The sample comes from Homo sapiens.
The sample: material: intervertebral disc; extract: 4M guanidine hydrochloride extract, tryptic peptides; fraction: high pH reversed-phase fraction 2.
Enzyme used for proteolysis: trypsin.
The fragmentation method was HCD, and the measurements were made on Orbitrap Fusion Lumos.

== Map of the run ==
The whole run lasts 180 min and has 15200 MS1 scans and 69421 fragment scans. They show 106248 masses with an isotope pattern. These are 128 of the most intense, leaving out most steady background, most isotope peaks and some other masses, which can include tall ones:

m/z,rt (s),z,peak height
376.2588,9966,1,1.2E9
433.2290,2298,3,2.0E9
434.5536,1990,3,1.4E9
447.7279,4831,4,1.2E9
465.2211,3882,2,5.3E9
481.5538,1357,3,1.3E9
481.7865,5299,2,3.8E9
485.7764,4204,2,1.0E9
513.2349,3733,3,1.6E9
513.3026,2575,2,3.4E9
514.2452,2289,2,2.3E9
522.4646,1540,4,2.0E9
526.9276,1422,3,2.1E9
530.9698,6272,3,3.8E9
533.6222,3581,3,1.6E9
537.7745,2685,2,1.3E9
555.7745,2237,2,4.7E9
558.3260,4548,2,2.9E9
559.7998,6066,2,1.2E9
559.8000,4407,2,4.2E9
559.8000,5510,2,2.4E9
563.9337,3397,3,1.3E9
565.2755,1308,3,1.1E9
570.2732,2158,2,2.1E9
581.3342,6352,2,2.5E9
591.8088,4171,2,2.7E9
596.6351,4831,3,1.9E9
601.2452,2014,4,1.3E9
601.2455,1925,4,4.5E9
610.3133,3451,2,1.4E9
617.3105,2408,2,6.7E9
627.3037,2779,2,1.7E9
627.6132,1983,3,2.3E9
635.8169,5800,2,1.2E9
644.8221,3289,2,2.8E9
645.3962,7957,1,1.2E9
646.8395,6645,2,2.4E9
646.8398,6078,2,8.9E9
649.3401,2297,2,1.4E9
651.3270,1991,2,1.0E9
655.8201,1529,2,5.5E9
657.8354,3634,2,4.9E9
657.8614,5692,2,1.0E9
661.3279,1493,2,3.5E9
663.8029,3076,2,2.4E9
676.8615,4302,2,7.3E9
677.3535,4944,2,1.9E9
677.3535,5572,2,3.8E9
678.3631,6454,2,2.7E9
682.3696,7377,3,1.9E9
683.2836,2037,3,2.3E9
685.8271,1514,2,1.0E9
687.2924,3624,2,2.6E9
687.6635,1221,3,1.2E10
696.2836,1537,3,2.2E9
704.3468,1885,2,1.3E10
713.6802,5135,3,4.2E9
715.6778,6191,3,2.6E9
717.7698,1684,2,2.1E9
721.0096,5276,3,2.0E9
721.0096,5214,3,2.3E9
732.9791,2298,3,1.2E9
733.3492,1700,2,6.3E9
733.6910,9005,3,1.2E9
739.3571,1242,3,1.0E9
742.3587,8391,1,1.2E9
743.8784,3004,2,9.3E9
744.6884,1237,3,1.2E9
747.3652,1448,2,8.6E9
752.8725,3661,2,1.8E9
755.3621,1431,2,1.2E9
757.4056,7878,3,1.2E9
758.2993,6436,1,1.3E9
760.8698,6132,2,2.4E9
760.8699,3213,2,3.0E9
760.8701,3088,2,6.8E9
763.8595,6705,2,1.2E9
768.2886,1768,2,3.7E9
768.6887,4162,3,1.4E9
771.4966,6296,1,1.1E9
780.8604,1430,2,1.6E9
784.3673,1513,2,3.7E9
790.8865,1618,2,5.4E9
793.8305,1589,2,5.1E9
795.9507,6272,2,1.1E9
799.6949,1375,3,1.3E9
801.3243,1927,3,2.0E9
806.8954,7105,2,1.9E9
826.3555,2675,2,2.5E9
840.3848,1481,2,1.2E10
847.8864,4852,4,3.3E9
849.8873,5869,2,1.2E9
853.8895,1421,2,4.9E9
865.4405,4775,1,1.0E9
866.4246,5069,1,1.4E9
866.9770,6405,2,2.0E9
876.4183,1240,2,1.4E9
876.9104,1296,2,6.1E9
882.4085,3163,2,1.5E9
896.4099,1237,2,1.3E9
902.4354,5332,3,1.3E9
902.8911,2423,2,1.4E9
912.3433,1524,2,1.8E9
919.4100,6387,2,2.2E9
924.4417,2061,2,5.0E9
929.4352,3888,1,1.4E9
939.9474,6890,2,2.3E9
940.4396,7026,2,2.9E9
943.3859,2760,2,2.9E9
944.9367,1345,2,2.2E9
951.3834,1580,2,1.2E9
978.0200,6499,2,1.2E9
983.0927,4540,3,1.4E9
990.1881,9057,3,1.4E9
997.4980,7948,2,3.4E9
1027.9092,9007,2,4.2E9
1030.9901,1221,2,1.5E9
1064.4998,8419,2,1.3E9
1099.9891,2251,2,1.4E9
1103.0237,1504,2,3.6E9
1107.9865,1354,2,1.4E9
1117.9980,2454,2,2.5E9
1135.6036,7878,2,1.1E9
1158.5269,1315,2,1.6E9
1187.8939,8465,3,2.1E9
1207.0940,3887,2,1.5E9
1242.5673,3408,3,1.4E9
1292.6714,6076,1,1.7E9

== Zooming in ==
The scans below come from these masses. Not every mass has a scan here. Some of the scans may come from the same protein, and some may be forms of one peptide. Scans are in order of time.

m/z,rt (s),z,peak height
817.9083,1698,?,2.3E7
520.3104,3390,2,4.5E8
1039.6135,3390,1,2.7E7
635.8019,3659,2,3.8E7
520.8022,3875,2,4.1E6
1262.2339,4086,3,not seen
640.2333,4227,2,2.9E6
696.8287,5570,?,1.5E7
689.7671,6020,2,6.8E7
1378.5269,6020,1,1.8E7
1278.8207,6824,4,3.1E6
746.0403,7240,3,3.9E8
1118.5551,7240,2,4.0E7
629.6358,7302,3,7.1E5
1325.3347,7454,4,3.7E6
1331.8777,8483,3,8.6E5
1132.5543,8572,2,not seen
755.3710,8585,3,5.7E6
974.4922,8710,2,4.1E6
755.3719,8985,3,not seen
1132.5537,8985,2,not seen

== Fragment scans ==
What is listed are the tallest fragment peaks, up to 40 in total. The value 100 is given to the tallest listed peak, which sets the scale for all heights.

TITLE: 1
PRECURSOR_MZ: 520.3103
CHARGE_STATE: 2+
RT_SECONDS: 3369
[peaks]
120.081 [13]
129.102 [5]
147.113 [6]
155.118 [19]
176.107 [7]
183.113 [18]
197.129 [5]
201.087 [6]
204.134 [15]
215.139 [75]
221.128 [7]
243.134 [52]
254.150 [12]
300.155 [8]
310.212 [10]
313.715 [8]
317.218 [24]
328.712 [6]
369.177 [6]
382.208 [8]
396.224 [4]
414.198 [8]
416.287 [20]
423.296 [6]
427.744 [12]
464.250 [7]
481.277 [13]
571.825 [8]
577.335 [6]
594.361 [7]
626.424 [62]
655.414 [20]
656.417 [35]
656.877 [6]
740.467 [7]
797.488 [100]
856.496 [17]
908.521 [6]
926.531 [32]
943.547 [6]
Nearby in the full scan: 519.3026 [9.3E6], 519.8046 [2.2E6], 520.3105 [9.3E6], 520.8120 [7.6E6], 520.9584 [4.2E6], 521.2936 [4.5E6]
Candidates, best first:
1. LEGNPIVLGK, 0.99
Peak labels: 147.113 is y1 | 204.134 is y2 | 317.218 is y3 | 416.287 is y4 | 626.424 is y6 | 313.715 is y6^2 | 740.467 is y7 | 797.488 is y8 | 926.531 is y9 | 243.134 is b2 | 300.155 is b3 | 414.198 is b4 | 129.102 is y1-18 | 908.521 is y9-18 | 215.139 is a2 | 310.212 is internal PIV | 382.208 is internal GNPI | 423.296 is internal PIVL

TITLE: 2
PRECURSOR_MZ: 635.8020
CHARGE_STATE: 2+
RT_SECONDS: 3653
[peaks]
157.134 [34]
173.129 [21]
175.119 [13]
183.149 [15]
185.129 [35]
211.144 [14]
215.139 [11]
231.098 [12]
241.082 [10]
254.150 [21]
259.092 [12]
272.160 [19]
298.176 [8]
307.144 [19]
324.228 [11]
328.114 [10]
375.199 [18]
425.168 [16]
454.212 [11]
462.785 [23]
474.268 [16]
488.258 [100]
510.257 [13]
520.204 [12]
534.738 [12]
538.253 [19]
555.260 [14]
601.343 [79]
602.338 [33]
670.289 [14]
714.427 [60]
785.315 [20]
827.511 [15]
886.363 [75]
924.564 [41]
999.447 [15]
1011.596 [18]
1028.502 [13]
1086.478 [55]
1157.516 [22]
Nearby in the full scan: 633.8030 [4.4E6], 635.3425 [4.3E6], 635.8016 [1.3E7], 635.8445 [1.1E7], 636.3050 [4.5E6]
Candidates, best first:
1. IASITDDTFC(cam)K, 0.99
Peak labels: 307.144 is y2 | 454.212 is y3 | 555.260 is y4 | 670.289 is y5 | 785.315 is y6 | 886.363 is y7 | 999.447 is y8 | 1086.478 is y9 | 1157.516 is y10 | 185.129 is b2 | 272.160 is b3 | 534.738 is y9-18^2 | 254.150 is b3-18 | 157.134 is a2

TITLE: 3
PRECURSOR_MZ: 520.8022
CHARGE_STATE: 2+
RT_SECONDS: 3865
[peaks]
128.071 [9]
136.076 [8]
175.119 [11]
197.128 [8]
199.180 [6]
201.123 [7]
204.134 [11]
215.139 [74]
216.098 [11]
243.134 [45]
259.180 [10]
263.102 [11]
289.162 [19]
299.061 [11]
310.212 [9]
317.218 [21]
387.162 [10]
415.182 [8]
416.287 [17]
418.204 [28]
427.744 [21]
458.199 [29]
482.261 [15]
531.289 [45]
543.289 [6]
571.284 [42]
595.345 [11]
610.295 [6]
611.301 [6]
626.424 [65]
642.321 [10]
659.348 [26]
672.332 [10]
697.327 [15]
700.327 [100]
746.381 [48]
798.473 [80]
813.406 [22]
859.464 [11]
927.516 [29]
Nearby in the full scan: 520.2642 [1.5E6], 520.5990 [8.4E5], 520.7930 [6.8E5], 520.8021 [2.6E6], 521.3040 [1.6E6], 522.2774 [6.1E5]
Relative to scan 1, this peptide measures about 0.98 Da heavier. Recurring here: scan 1's b2, y2, y3, y4 and y6. Moved by the same mass: scan 1's b4 to 415.182, y8 to 798.473, y9 to 927.516.
Candidates, best first:
1. LEGN(deam)PIVLGK, 0.98
Peak labels: 204.134 is y2 | 317.218 is y3 | 416.287 is y4 | 626.424 is y6 | 798.473 is y8 | 927.516 is y9 | 243.134 is b2 | 415.182 is b4 | 215.139 is a2 | 310.212 is internal PIV

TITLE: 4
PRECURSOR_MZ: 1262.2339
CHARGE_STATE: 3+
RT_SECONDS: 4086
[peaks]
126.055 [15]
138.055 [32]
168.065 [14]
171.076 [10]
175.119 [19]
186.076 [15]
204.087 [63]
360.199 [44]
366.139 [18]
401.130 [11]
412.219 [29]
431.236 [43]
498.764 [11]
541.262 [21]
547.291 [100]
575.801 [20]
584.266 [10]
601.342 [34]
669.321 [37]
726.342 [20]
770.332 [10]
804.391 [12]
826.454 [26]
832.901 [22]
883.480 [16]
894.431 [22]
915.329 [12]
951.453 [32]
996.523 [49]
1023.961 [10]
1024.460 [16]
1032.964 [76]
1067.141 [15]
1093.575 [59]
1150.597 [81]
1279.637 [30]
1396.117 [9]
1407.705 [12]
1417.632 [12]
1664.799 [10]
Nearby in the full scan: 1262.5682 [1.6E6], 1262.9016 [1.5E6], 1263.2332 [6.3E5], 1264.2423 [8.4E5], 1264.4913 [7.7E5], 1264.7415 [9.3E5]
Candidates, best first: unidentified

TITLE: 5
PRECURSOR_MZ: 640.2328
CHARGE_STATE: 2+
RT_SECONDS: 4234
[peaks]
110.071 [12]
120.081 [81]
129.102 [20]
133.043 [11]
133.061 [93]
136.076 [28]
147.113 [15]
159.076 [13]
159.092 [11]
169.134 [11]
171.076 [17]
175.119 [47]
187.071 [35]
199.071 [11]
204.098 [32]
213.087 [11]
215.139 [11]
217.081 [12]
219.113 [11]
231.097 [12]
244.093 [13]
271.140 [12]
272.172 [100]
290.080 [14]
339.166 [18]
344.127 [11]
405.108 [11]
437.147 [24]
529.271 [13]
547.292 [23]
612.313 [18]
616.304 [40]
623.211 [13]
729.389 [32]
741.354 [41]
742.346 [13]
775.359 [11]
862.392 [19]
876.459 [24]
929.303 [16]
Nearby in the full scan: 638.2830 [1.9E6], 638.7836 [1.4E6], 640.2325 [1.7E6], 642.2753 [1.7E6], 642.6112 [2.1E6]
Candidates, best first:
1. MTEYDC(cam)EFAN, 0.80
2. something unlisted, 0.20
Peak labels: 133.061 is y1 | 204.098 is y2 | 929.303 is b7 | 187.071 is y2-17 | 623.211 is y5-17 | 344.127 is b3-18 | 405.108 is internal DC(cam)E | 437.147 is internal C(cam)EF | 120.081 is imm. F | 133.043 is imm. C(cam) | 136.076 is imm. Y

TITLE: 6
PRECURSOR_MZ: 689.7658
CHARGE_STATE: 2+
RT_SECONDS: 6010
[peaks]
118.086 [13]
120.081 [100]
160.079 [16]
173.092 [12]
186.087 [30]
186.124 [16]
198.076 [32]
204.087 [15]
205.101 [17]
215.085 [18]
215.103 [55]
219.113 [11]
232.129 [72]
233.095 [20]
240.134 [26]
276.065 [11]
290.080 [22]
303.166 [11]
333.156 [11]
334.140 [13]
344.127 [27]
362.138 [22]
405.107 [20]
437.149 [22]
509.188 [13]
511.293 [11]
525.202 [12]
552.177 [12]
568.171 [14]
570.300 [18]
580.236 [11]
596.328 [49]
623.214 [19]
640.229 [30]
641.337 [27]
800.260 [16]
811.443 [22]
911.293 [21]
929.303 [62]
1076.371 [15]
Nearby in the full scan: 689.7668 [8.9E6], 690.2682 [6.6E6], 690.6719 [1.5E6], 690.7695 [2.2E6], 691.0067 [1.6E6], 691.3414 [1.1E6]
Candidates, best first:
1. MTEYDC(cam)EFANV, 0.99
Peak labels: 118.086 is y1 | 232.129 is y2 | 303.166 is y3 | 233.095 is b2 | 362.138 is b3 | 525.202 is b4 | 640.229 is b5 | 800.260 is b6 | 929.303 is b7 | 1076.371 is b8 | 215.103 is y2-17 | 215.085 is b2-18 | 344.127 is b3-18 | 911.293 is b7-18 | 205.101 is a2 | 334.140 is a3 | 186.087 is internal AN | 219.113 is internal FA | 276.065 is internal DC(cam) | 290.080 is internal C(cam)E | 333.156 is internal FAN | 405.107 is internal DC(cam)E | 437.149 is internal C(cam)EF | 509.188 is internal TEYD | 552.177 is internal DC(cam)EF | 568.171 is internal EYDC(cam) | 120.081 is imm. F

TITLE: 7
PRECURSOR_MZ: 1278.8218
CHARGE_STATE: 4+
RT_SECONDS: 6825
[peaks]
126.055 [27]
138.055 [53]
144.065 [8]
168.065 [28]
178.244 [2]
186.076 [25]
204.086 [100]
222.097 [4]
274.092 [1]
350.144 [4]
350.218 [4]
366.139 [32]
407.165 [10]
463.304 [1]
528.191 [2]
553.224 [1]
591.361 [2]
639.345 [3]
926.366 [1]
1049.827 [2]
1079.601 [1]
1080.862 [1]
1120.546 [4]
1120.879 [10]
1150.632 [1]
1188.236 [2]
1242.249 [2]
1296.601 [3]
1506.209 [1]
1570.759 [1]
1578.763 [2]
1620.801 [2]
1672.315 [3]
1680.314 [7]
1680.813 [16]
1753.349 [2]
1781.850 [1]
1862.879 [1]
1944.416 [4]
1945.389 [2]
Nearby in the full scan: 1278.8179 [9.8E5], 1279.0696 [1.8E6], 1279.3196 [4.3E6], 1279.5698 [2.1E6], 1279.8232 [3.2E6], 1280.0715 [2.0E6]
Candidates, best first:
1. VIHLQFNNIASITDDTFC(cam)KANDTSYIR carrying about 1956 Da of N-glycan of unsettled composition, 0.90
Peak labels: 639.345 is y5 | 350.218 is b3 | 463.304 is b4 | 591.361 is b5 | 1079.601 is b9 | 1150.632 is b10 | 138.055 is ox HexNAc fragment | 144.065 is ox HexNAc fragment | 168.065 is ox HexNAc-2H2O | 186.076 is ox HexNAc-H2O | 204.086 is ox HexNAc | 366.139 is ox HexHexNAc | 528.191 is ox Hex2HexNAc | 1120.546 is Y1^3 | 1188.236 is Y2^3 | 1242.249 is Y3^3 | 1578.763 is Y0^2 | 1680.314 is Y1^2 | 1753.349 is Y1+Fuc^2 | 1781.850 is Y2^2 | 1862.879 is Y3^2 | 1120.879 is Y1^3 iso1 | 1680.813 is Y1^2 iso1

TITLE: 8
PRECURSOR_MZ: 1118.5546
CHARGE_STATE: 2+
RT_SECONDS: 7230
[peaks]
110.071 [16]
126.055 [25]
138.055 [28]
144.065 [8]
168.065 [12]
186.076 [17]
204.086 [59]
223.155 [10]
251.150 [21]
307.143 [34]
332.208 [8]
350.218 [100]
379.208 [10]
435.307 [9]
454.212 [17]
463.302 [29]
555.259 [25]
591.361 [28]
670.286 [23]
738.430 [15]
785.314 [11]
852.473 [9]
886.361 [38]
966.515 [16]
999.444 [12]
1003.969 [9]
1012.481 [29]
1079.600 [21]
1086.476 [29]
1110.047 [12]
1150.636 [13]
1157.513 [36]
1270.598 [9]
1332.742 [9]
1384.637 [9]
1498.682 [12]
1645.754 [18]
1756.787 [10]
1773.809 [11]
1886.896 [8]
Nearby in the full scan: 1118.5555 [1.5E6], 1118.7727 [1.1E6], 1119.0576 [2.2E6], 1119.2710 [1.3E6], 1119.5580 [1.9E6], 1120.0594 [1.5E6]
Relative to scan 2, this peptide measures about 965.51 Da heavier. Shared peaks include that scan's y3, y4, y5, y6, y7, y8, y9 and y10. Shifted by that mass: that scan's b2 to 1150.636 (b10 here).
Candidates, best first:
1. VIHLQFNNIASITDDTFC(cam)K, 0.99
Peak labels: 307.143 is y2 | 454.212 is y3 | 555.259 is y4 | 670.286 is y5 | 785.314 is y6 | 886.361 is y7 | 999.444 is y8 | 1086.476 is y9 | 1157.513 is y10 | 1270.598 is y11 | 1384.637 is y12 | 1498.682 is y13 | 1645.754 is y14 | 1773.809 is y15 | 1886.896 is y16 | 1012.481 is y17^2 | 350.218 is b3 | 463.302 is b4 | 591.361 is b5 | 738.430 is b6 | 852.473 is b7 | 966.515 is b8 | 1079.600 is b9 | 1150.636 is b10 | 1756.787 is y15-17 | 1003.969 is y17-17^2 | 332.208 is b3-18 | 1332.742 is b12-18 | 435.307 is a4 | 1110.047 is p-17^2 | 223.155 is internal IH-28 | 251.150 is internal IH | 379.208 is internal HLQ | 110.071 is imm. H

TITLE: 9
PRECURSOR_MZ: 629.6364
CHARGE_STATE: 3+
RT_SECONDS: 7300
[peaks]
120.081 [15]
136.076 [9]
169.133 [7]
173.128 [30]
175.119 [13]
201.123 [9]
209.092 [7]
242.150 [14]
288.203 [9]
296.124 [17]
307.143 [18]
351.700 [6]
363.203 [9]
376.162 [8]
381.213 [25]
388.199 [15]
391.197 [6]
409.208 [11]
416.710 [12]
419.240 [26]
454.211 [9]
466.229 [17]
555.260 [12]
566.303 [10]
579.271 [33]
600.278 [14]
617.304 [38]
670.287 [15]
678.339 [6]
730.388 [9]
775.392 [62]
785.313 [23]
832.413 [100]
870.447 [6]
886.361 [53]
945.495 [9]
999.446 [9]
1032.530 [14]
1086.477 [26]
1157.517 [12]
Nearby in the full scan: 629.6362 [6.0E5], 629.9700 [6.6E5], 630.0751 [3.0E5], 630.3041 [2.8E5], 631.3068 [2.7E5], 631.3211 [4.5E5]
Compared with scan 8, the neutral mass is about 349.21 Da lighter. Shared peaks include scan 8's y3, y4, y5, y6, y7, y8, y9 and y10. Moved by the same mass: scan 8's b5 to 242.150 (b2 here), b8 to 617.304 (b5 here), b9 to 730.388 (b6 here).
Candidates, best first:
1. LQFNNIASITDDTFC(cam)K, 0.99
Peak labels: 307.143 is y2 | 454.211 is y3 | 555.260 is y4 | 670.287 is y5 | 785.313 is y6 | 886.361 is y7 | 999.446 is y8 | 1086.477 is y9 | 1157.517 is y10 | 242.150 is b2 | 617.304 is b5 | 730.388 is b6 | 600.278 is b5-17 | 870.447 is b8-18 | 173.128 is internal SI-28 | 201.123 is internal SI | 376.162 is internal FNN | 120.081 is imm. F

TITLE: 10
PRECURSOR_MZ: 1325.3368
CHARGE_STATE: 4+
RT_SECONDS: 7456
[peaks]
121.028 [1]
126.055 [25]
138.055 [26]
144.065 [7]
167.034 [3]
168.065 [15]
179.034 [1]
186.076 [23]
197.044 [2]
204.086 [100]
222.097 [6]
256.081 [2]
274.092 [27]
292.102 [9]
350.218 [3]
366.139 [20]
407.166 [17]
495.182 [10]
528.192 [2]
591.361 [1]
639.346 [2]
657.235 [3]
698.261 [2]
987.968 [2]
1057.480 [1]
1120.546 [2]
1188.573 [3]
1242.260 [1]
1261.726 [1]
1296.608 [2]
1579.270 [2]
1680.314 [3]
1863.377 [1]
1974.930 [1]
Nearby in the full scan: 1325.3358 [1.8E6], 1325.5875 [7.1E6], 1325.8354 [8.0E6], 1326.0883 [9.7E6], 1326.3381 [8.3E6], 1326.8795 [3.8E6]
Candidates, best first: no peptide assigned

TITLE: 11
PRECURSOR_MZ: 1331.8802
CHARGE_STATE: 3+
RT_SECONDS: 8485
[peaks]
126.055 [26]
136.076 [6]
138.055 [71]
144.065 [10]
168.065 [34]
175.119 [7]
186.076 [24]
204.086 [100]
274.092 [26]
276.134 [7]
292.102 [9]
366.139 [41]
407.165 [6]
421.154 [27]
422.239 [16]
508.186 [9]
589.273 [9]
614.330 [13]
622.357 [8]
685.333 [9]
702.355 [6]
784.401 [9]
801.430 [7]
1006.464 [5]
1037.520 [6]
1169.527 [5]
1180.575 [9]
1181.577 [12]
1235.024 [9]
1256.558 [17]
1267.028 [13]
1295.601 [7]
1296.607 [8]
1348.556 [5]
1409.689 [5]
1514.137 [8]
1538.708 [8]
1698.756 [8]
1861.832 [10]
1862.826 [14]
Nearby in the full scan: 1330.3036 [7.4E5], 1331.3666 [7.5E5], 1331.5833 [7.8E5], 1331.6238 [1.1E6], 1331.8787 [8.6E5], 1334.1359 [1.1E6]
Candidates, best first:
1. C(cam)PYSC(cam)WLTTEYP(ox)GHYGEEMDMISYNYDYYIR via the M+1 peak, 0.50
2. C(cam)PYSC(cam)WLTTEYPGHYGEEMDM(ox)ISYNYDYYIR via the M+1 peak, 0.20
3. C(cam)PYSC(cam)WLTTEYPGHYGEEM(ox)DMISYNYDYYIR via the M+1 peak, 0.15
4. something unlisted, 0.15
These differ only in where the modification sits.
Peak labels for the first candidate: 175.119 is y1 | 614.330 is y4 | 1006.464 is y7 | 1169.527 is y8 | 1256.558 is y9 | 421.154 is b3 | 508.186 is b4 | 136.076 is imm. Y

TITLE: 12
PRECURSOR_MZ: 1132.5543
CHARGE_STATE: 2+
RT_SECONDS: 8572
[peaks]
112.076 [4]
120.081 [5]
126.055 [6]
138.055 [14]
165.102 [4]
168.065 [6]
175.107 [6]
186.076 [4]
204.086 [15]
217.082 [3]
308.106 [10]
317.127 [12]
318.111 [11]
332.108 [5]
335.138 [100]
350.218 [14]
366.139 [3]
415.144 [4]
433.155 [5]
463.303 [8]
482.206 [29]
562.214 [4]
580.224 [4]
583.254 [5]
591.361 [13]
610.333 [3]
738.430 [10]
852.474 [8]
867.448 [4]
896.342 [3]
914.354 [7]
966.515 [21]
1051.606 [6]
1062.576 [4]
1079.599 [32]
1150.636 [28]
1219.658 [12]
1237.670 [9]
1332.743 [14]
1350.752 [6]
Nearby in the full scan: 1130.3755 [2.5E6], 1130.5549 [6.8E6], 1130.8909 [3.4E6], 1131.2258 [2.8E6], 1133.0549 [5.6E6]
Candidates, best first: unassigned

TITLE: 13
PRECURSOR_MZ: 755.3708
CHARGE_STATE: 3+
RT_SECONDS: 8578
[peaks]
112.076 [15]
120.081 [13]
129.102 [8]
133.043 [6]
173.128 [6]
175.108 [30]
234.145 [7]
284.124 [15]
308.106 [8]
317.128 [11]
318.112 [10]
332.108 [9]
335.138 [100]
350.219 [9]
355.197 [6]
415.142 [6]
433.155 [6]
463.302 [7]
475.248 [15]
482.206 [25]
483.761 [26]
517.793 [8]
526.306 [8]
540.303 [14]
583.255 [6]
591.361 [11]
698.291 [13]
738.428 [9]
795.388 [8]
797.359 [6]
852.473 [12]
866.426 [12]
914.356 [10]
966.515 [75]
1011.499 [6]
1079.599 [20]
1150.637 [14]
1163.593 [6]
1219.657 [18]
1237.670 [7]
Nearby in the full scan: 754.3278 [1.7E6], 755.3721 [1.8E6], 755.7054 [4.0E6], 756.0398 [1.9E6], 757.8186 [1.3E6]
Candidates, best first: none found

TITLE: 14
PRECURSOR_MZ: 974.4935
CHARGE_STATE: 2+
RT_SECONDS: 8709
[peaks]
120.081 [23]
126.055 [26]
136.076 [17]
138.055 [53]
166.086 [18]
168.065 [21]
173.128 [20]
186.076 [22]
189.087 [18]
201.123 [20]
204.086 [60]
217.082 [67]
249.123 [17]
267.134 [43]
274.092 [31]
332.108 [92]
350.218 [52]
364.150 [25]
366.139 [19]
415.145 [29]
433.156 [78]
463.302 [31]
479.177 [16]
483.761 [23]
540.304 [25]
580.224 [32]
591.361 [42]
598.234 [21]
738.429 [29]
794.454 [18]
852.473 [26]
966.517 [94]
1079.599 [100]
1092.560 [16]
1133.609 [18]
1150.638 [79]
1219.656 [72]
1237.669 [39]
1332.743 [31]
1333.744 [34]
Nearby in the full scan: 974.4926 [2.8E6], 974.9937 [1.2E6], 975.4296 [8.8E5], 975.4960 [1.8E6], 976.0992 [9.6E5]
Compared with scan 8, the neutral mass is about 288.12 Da lighter. Recurring here: scan 8's b3, b4, b5, b6, b7, b8, b9 and b10. Shifted by that mass: scan 8's y3 to 166.086 (y1 here), y4 to 267.134 (y2 here), y7 to 598.234 (y5 here).
Candidates, best first:
1. VIHLQFNNIASITDDTF, 0.99
Peak labels: 166.086 is y1 | 267.134 is y2 | 598.234 is y5 | 350.218 is b3 | 463.302 is b4 | 591.361 is b5 | 738.429 is b6 | 852.473 is b7 | 966.517 is b8 | 483.761 is b8^2 | 1079.599 is b9 | 540.304 is b9^2 | 1150.638 is b10 | 1237.669 is b11 | 249.123 is y2-18 | 364.150 is y3-18 | 479.177 is y4-18 | 580.224 is y5-18 | 1133.609 is b10-17 | 1219.656 is b11-18 | 1332.743 is b12-18 | 173.128 is internal SI-28 | 189.087 is internal TD-28 | 201.123 is internal SI | 217.082 is internal TD | 332.108 is internal TDD | 433.156 is internal TDDT | 120.081 is imm. F | 1333.744 is b12-18 iso1

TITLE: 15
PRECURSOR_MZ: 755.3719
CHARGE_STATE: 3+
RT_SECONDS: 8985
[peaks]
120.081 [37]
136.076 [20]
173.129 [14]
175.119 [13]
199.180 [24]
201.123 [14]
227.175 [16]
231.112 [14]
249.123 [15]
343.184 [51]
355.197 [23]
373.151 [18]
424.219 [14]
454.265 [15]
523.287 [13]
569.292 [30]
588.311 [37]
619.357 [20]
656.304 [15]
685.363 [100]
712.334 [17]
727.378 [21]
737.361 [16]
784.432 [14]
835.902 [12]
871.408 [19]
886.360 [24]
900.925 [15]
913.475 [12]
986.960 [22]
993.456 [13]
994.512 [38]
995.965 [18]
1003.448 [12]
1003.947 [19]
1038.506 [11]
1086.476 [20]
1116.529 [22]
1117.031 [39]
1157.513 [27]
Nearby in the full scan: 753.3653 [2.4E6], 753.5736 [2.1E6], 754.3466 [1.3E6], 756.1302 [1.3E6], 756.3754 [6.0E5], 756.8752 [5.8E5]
Candidates, best first:
1. (fo)-VIHLQFNNIASITDDTFC(cam)K, 0.25
2. something unlisted, 0.75
Peak labels: 886.360 is y7 | 1086.476 is y9 | 1157.513 is y10 | 619.357 is b5 | 994.512 is b8 | 120.081 is imm. F

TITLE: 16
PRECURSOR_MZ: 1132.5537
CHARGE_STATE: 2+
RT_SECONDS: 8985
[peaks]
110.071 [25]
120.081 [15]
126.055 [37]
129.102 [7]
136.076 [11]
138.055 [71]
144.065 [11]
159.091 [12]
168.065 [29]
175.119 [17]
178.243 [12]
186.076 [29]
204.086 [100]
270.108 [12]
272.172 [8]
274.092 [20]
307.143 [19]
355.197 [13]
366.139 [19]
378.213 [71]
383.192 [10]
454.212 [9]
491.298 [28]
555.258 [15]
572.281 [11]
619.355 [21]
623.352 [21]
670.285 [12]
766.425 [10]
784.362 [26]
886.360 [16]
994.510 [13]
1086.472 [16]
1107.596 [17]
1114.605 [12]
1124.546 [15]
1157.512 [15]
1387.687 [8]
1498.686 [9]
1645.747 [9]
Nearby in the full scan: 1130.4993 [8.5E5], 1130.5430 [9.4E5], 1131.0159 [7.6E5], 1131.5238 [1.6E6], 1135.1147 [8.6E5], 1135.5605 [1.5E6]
Relative to scan 8, the neutral mass is about 28.00 Da heavier. Shared peaks include that scan's y3, y4, y5, y7, y9, y10, y13 and y14. Shifted by that mass: scan 8's b3 to 378.213, b4 to 491.298, b5 to 619.355, b6 to 766.425, b8 to 994.510.
Candidates, best first:
1. (fo)-VIHLQFNNIASITDDTFC(cam)K, 0.85
2. something unlisted, 0.15
Peak labels: 307.143 is y2 | 454.212 is y3 | 555.258 is y4 | 670.285 is y5 | 886.360 is y7 | 1086.472 is y9 | 1157.512 is y10 | 1498.686 is y13 | 1645.747 is y14 | 378.213 is b3 | 491.298 is b4 | 619.355 is b5 | 766.425 is b6 | 994.510 is b8 | 1107.596 is b9 | 129.102 is y1-18 | 110.071 is imm. H | 120.081 is imm. F

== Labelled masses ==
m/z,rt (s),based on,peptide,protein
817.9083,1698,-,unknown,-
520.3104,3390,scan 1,LEGNPIVLGK,OGN
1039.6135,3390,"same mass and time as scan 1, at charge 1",LEGNPIVLGK,OGN
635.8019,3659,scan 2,IASITDDTFC(cam)K,OGN
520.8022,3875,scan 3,LEGN(deam)PIVLGK,OGN
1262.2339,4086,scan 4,unknown,-
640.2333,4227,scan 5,MTEYDC(cam)EFAN (uncertain),"DPT, if the peptide is right"
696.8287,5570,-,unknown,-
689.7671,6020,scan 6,MTEYDC(cam)EFANV,DPT
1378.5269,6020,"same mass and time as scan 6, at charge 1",MTEYDC(cam)EFANV,DPT
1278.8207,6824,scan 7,VIHLQFNNIASITDDTFC(cam)KANDTSYIR plus an N-glycan near 1956 Da; its composition is open,OGN
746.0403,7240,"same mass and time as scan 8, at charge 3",VIHLQFNNIASITDDTFC(cam)K,OGN
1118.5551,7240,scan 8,VIHLQFNNIASITDDTFC(cam)K,OGN
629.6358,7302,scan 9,LQFNNIASITDDTFC(cam)K,OGN
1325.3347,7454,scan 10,unknown,-
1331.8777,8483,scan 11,C(cam)PYSC(cam)WLTTEYP(ox)GHYGEEMDMISYNYDYYIR via the M+1 peak (site uncertain),DPT
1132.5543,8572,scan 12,unknown,-
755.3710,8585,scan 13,unknown,-
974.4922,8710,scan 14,VIHLQFNNIASITDDTF,OGN
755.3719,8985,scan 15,(fo)-VIHLQFNNIASITDDTFC(cam)K (only a guess),"OGN, if the peptide is right"
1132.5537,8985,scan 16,(fo)-VIHLQFNNIASITDDTFC(cam)K,OGN

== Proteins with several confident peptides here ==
- Scans 1, 2, 3, 7, 8, 9, 14 and 16: 6 peptides of Mimecan (OGN, P20774). These scans cover residues 238-264 and 272-281 of its 298 residues. Scan 15 may belong here too.
- Scans 6 and 11: 2 peptides of Dermatopontin (DPT, Q07507). These scans cover residues 139-169 and 191-201 of its 201 residues. Scan 5 may belong here too.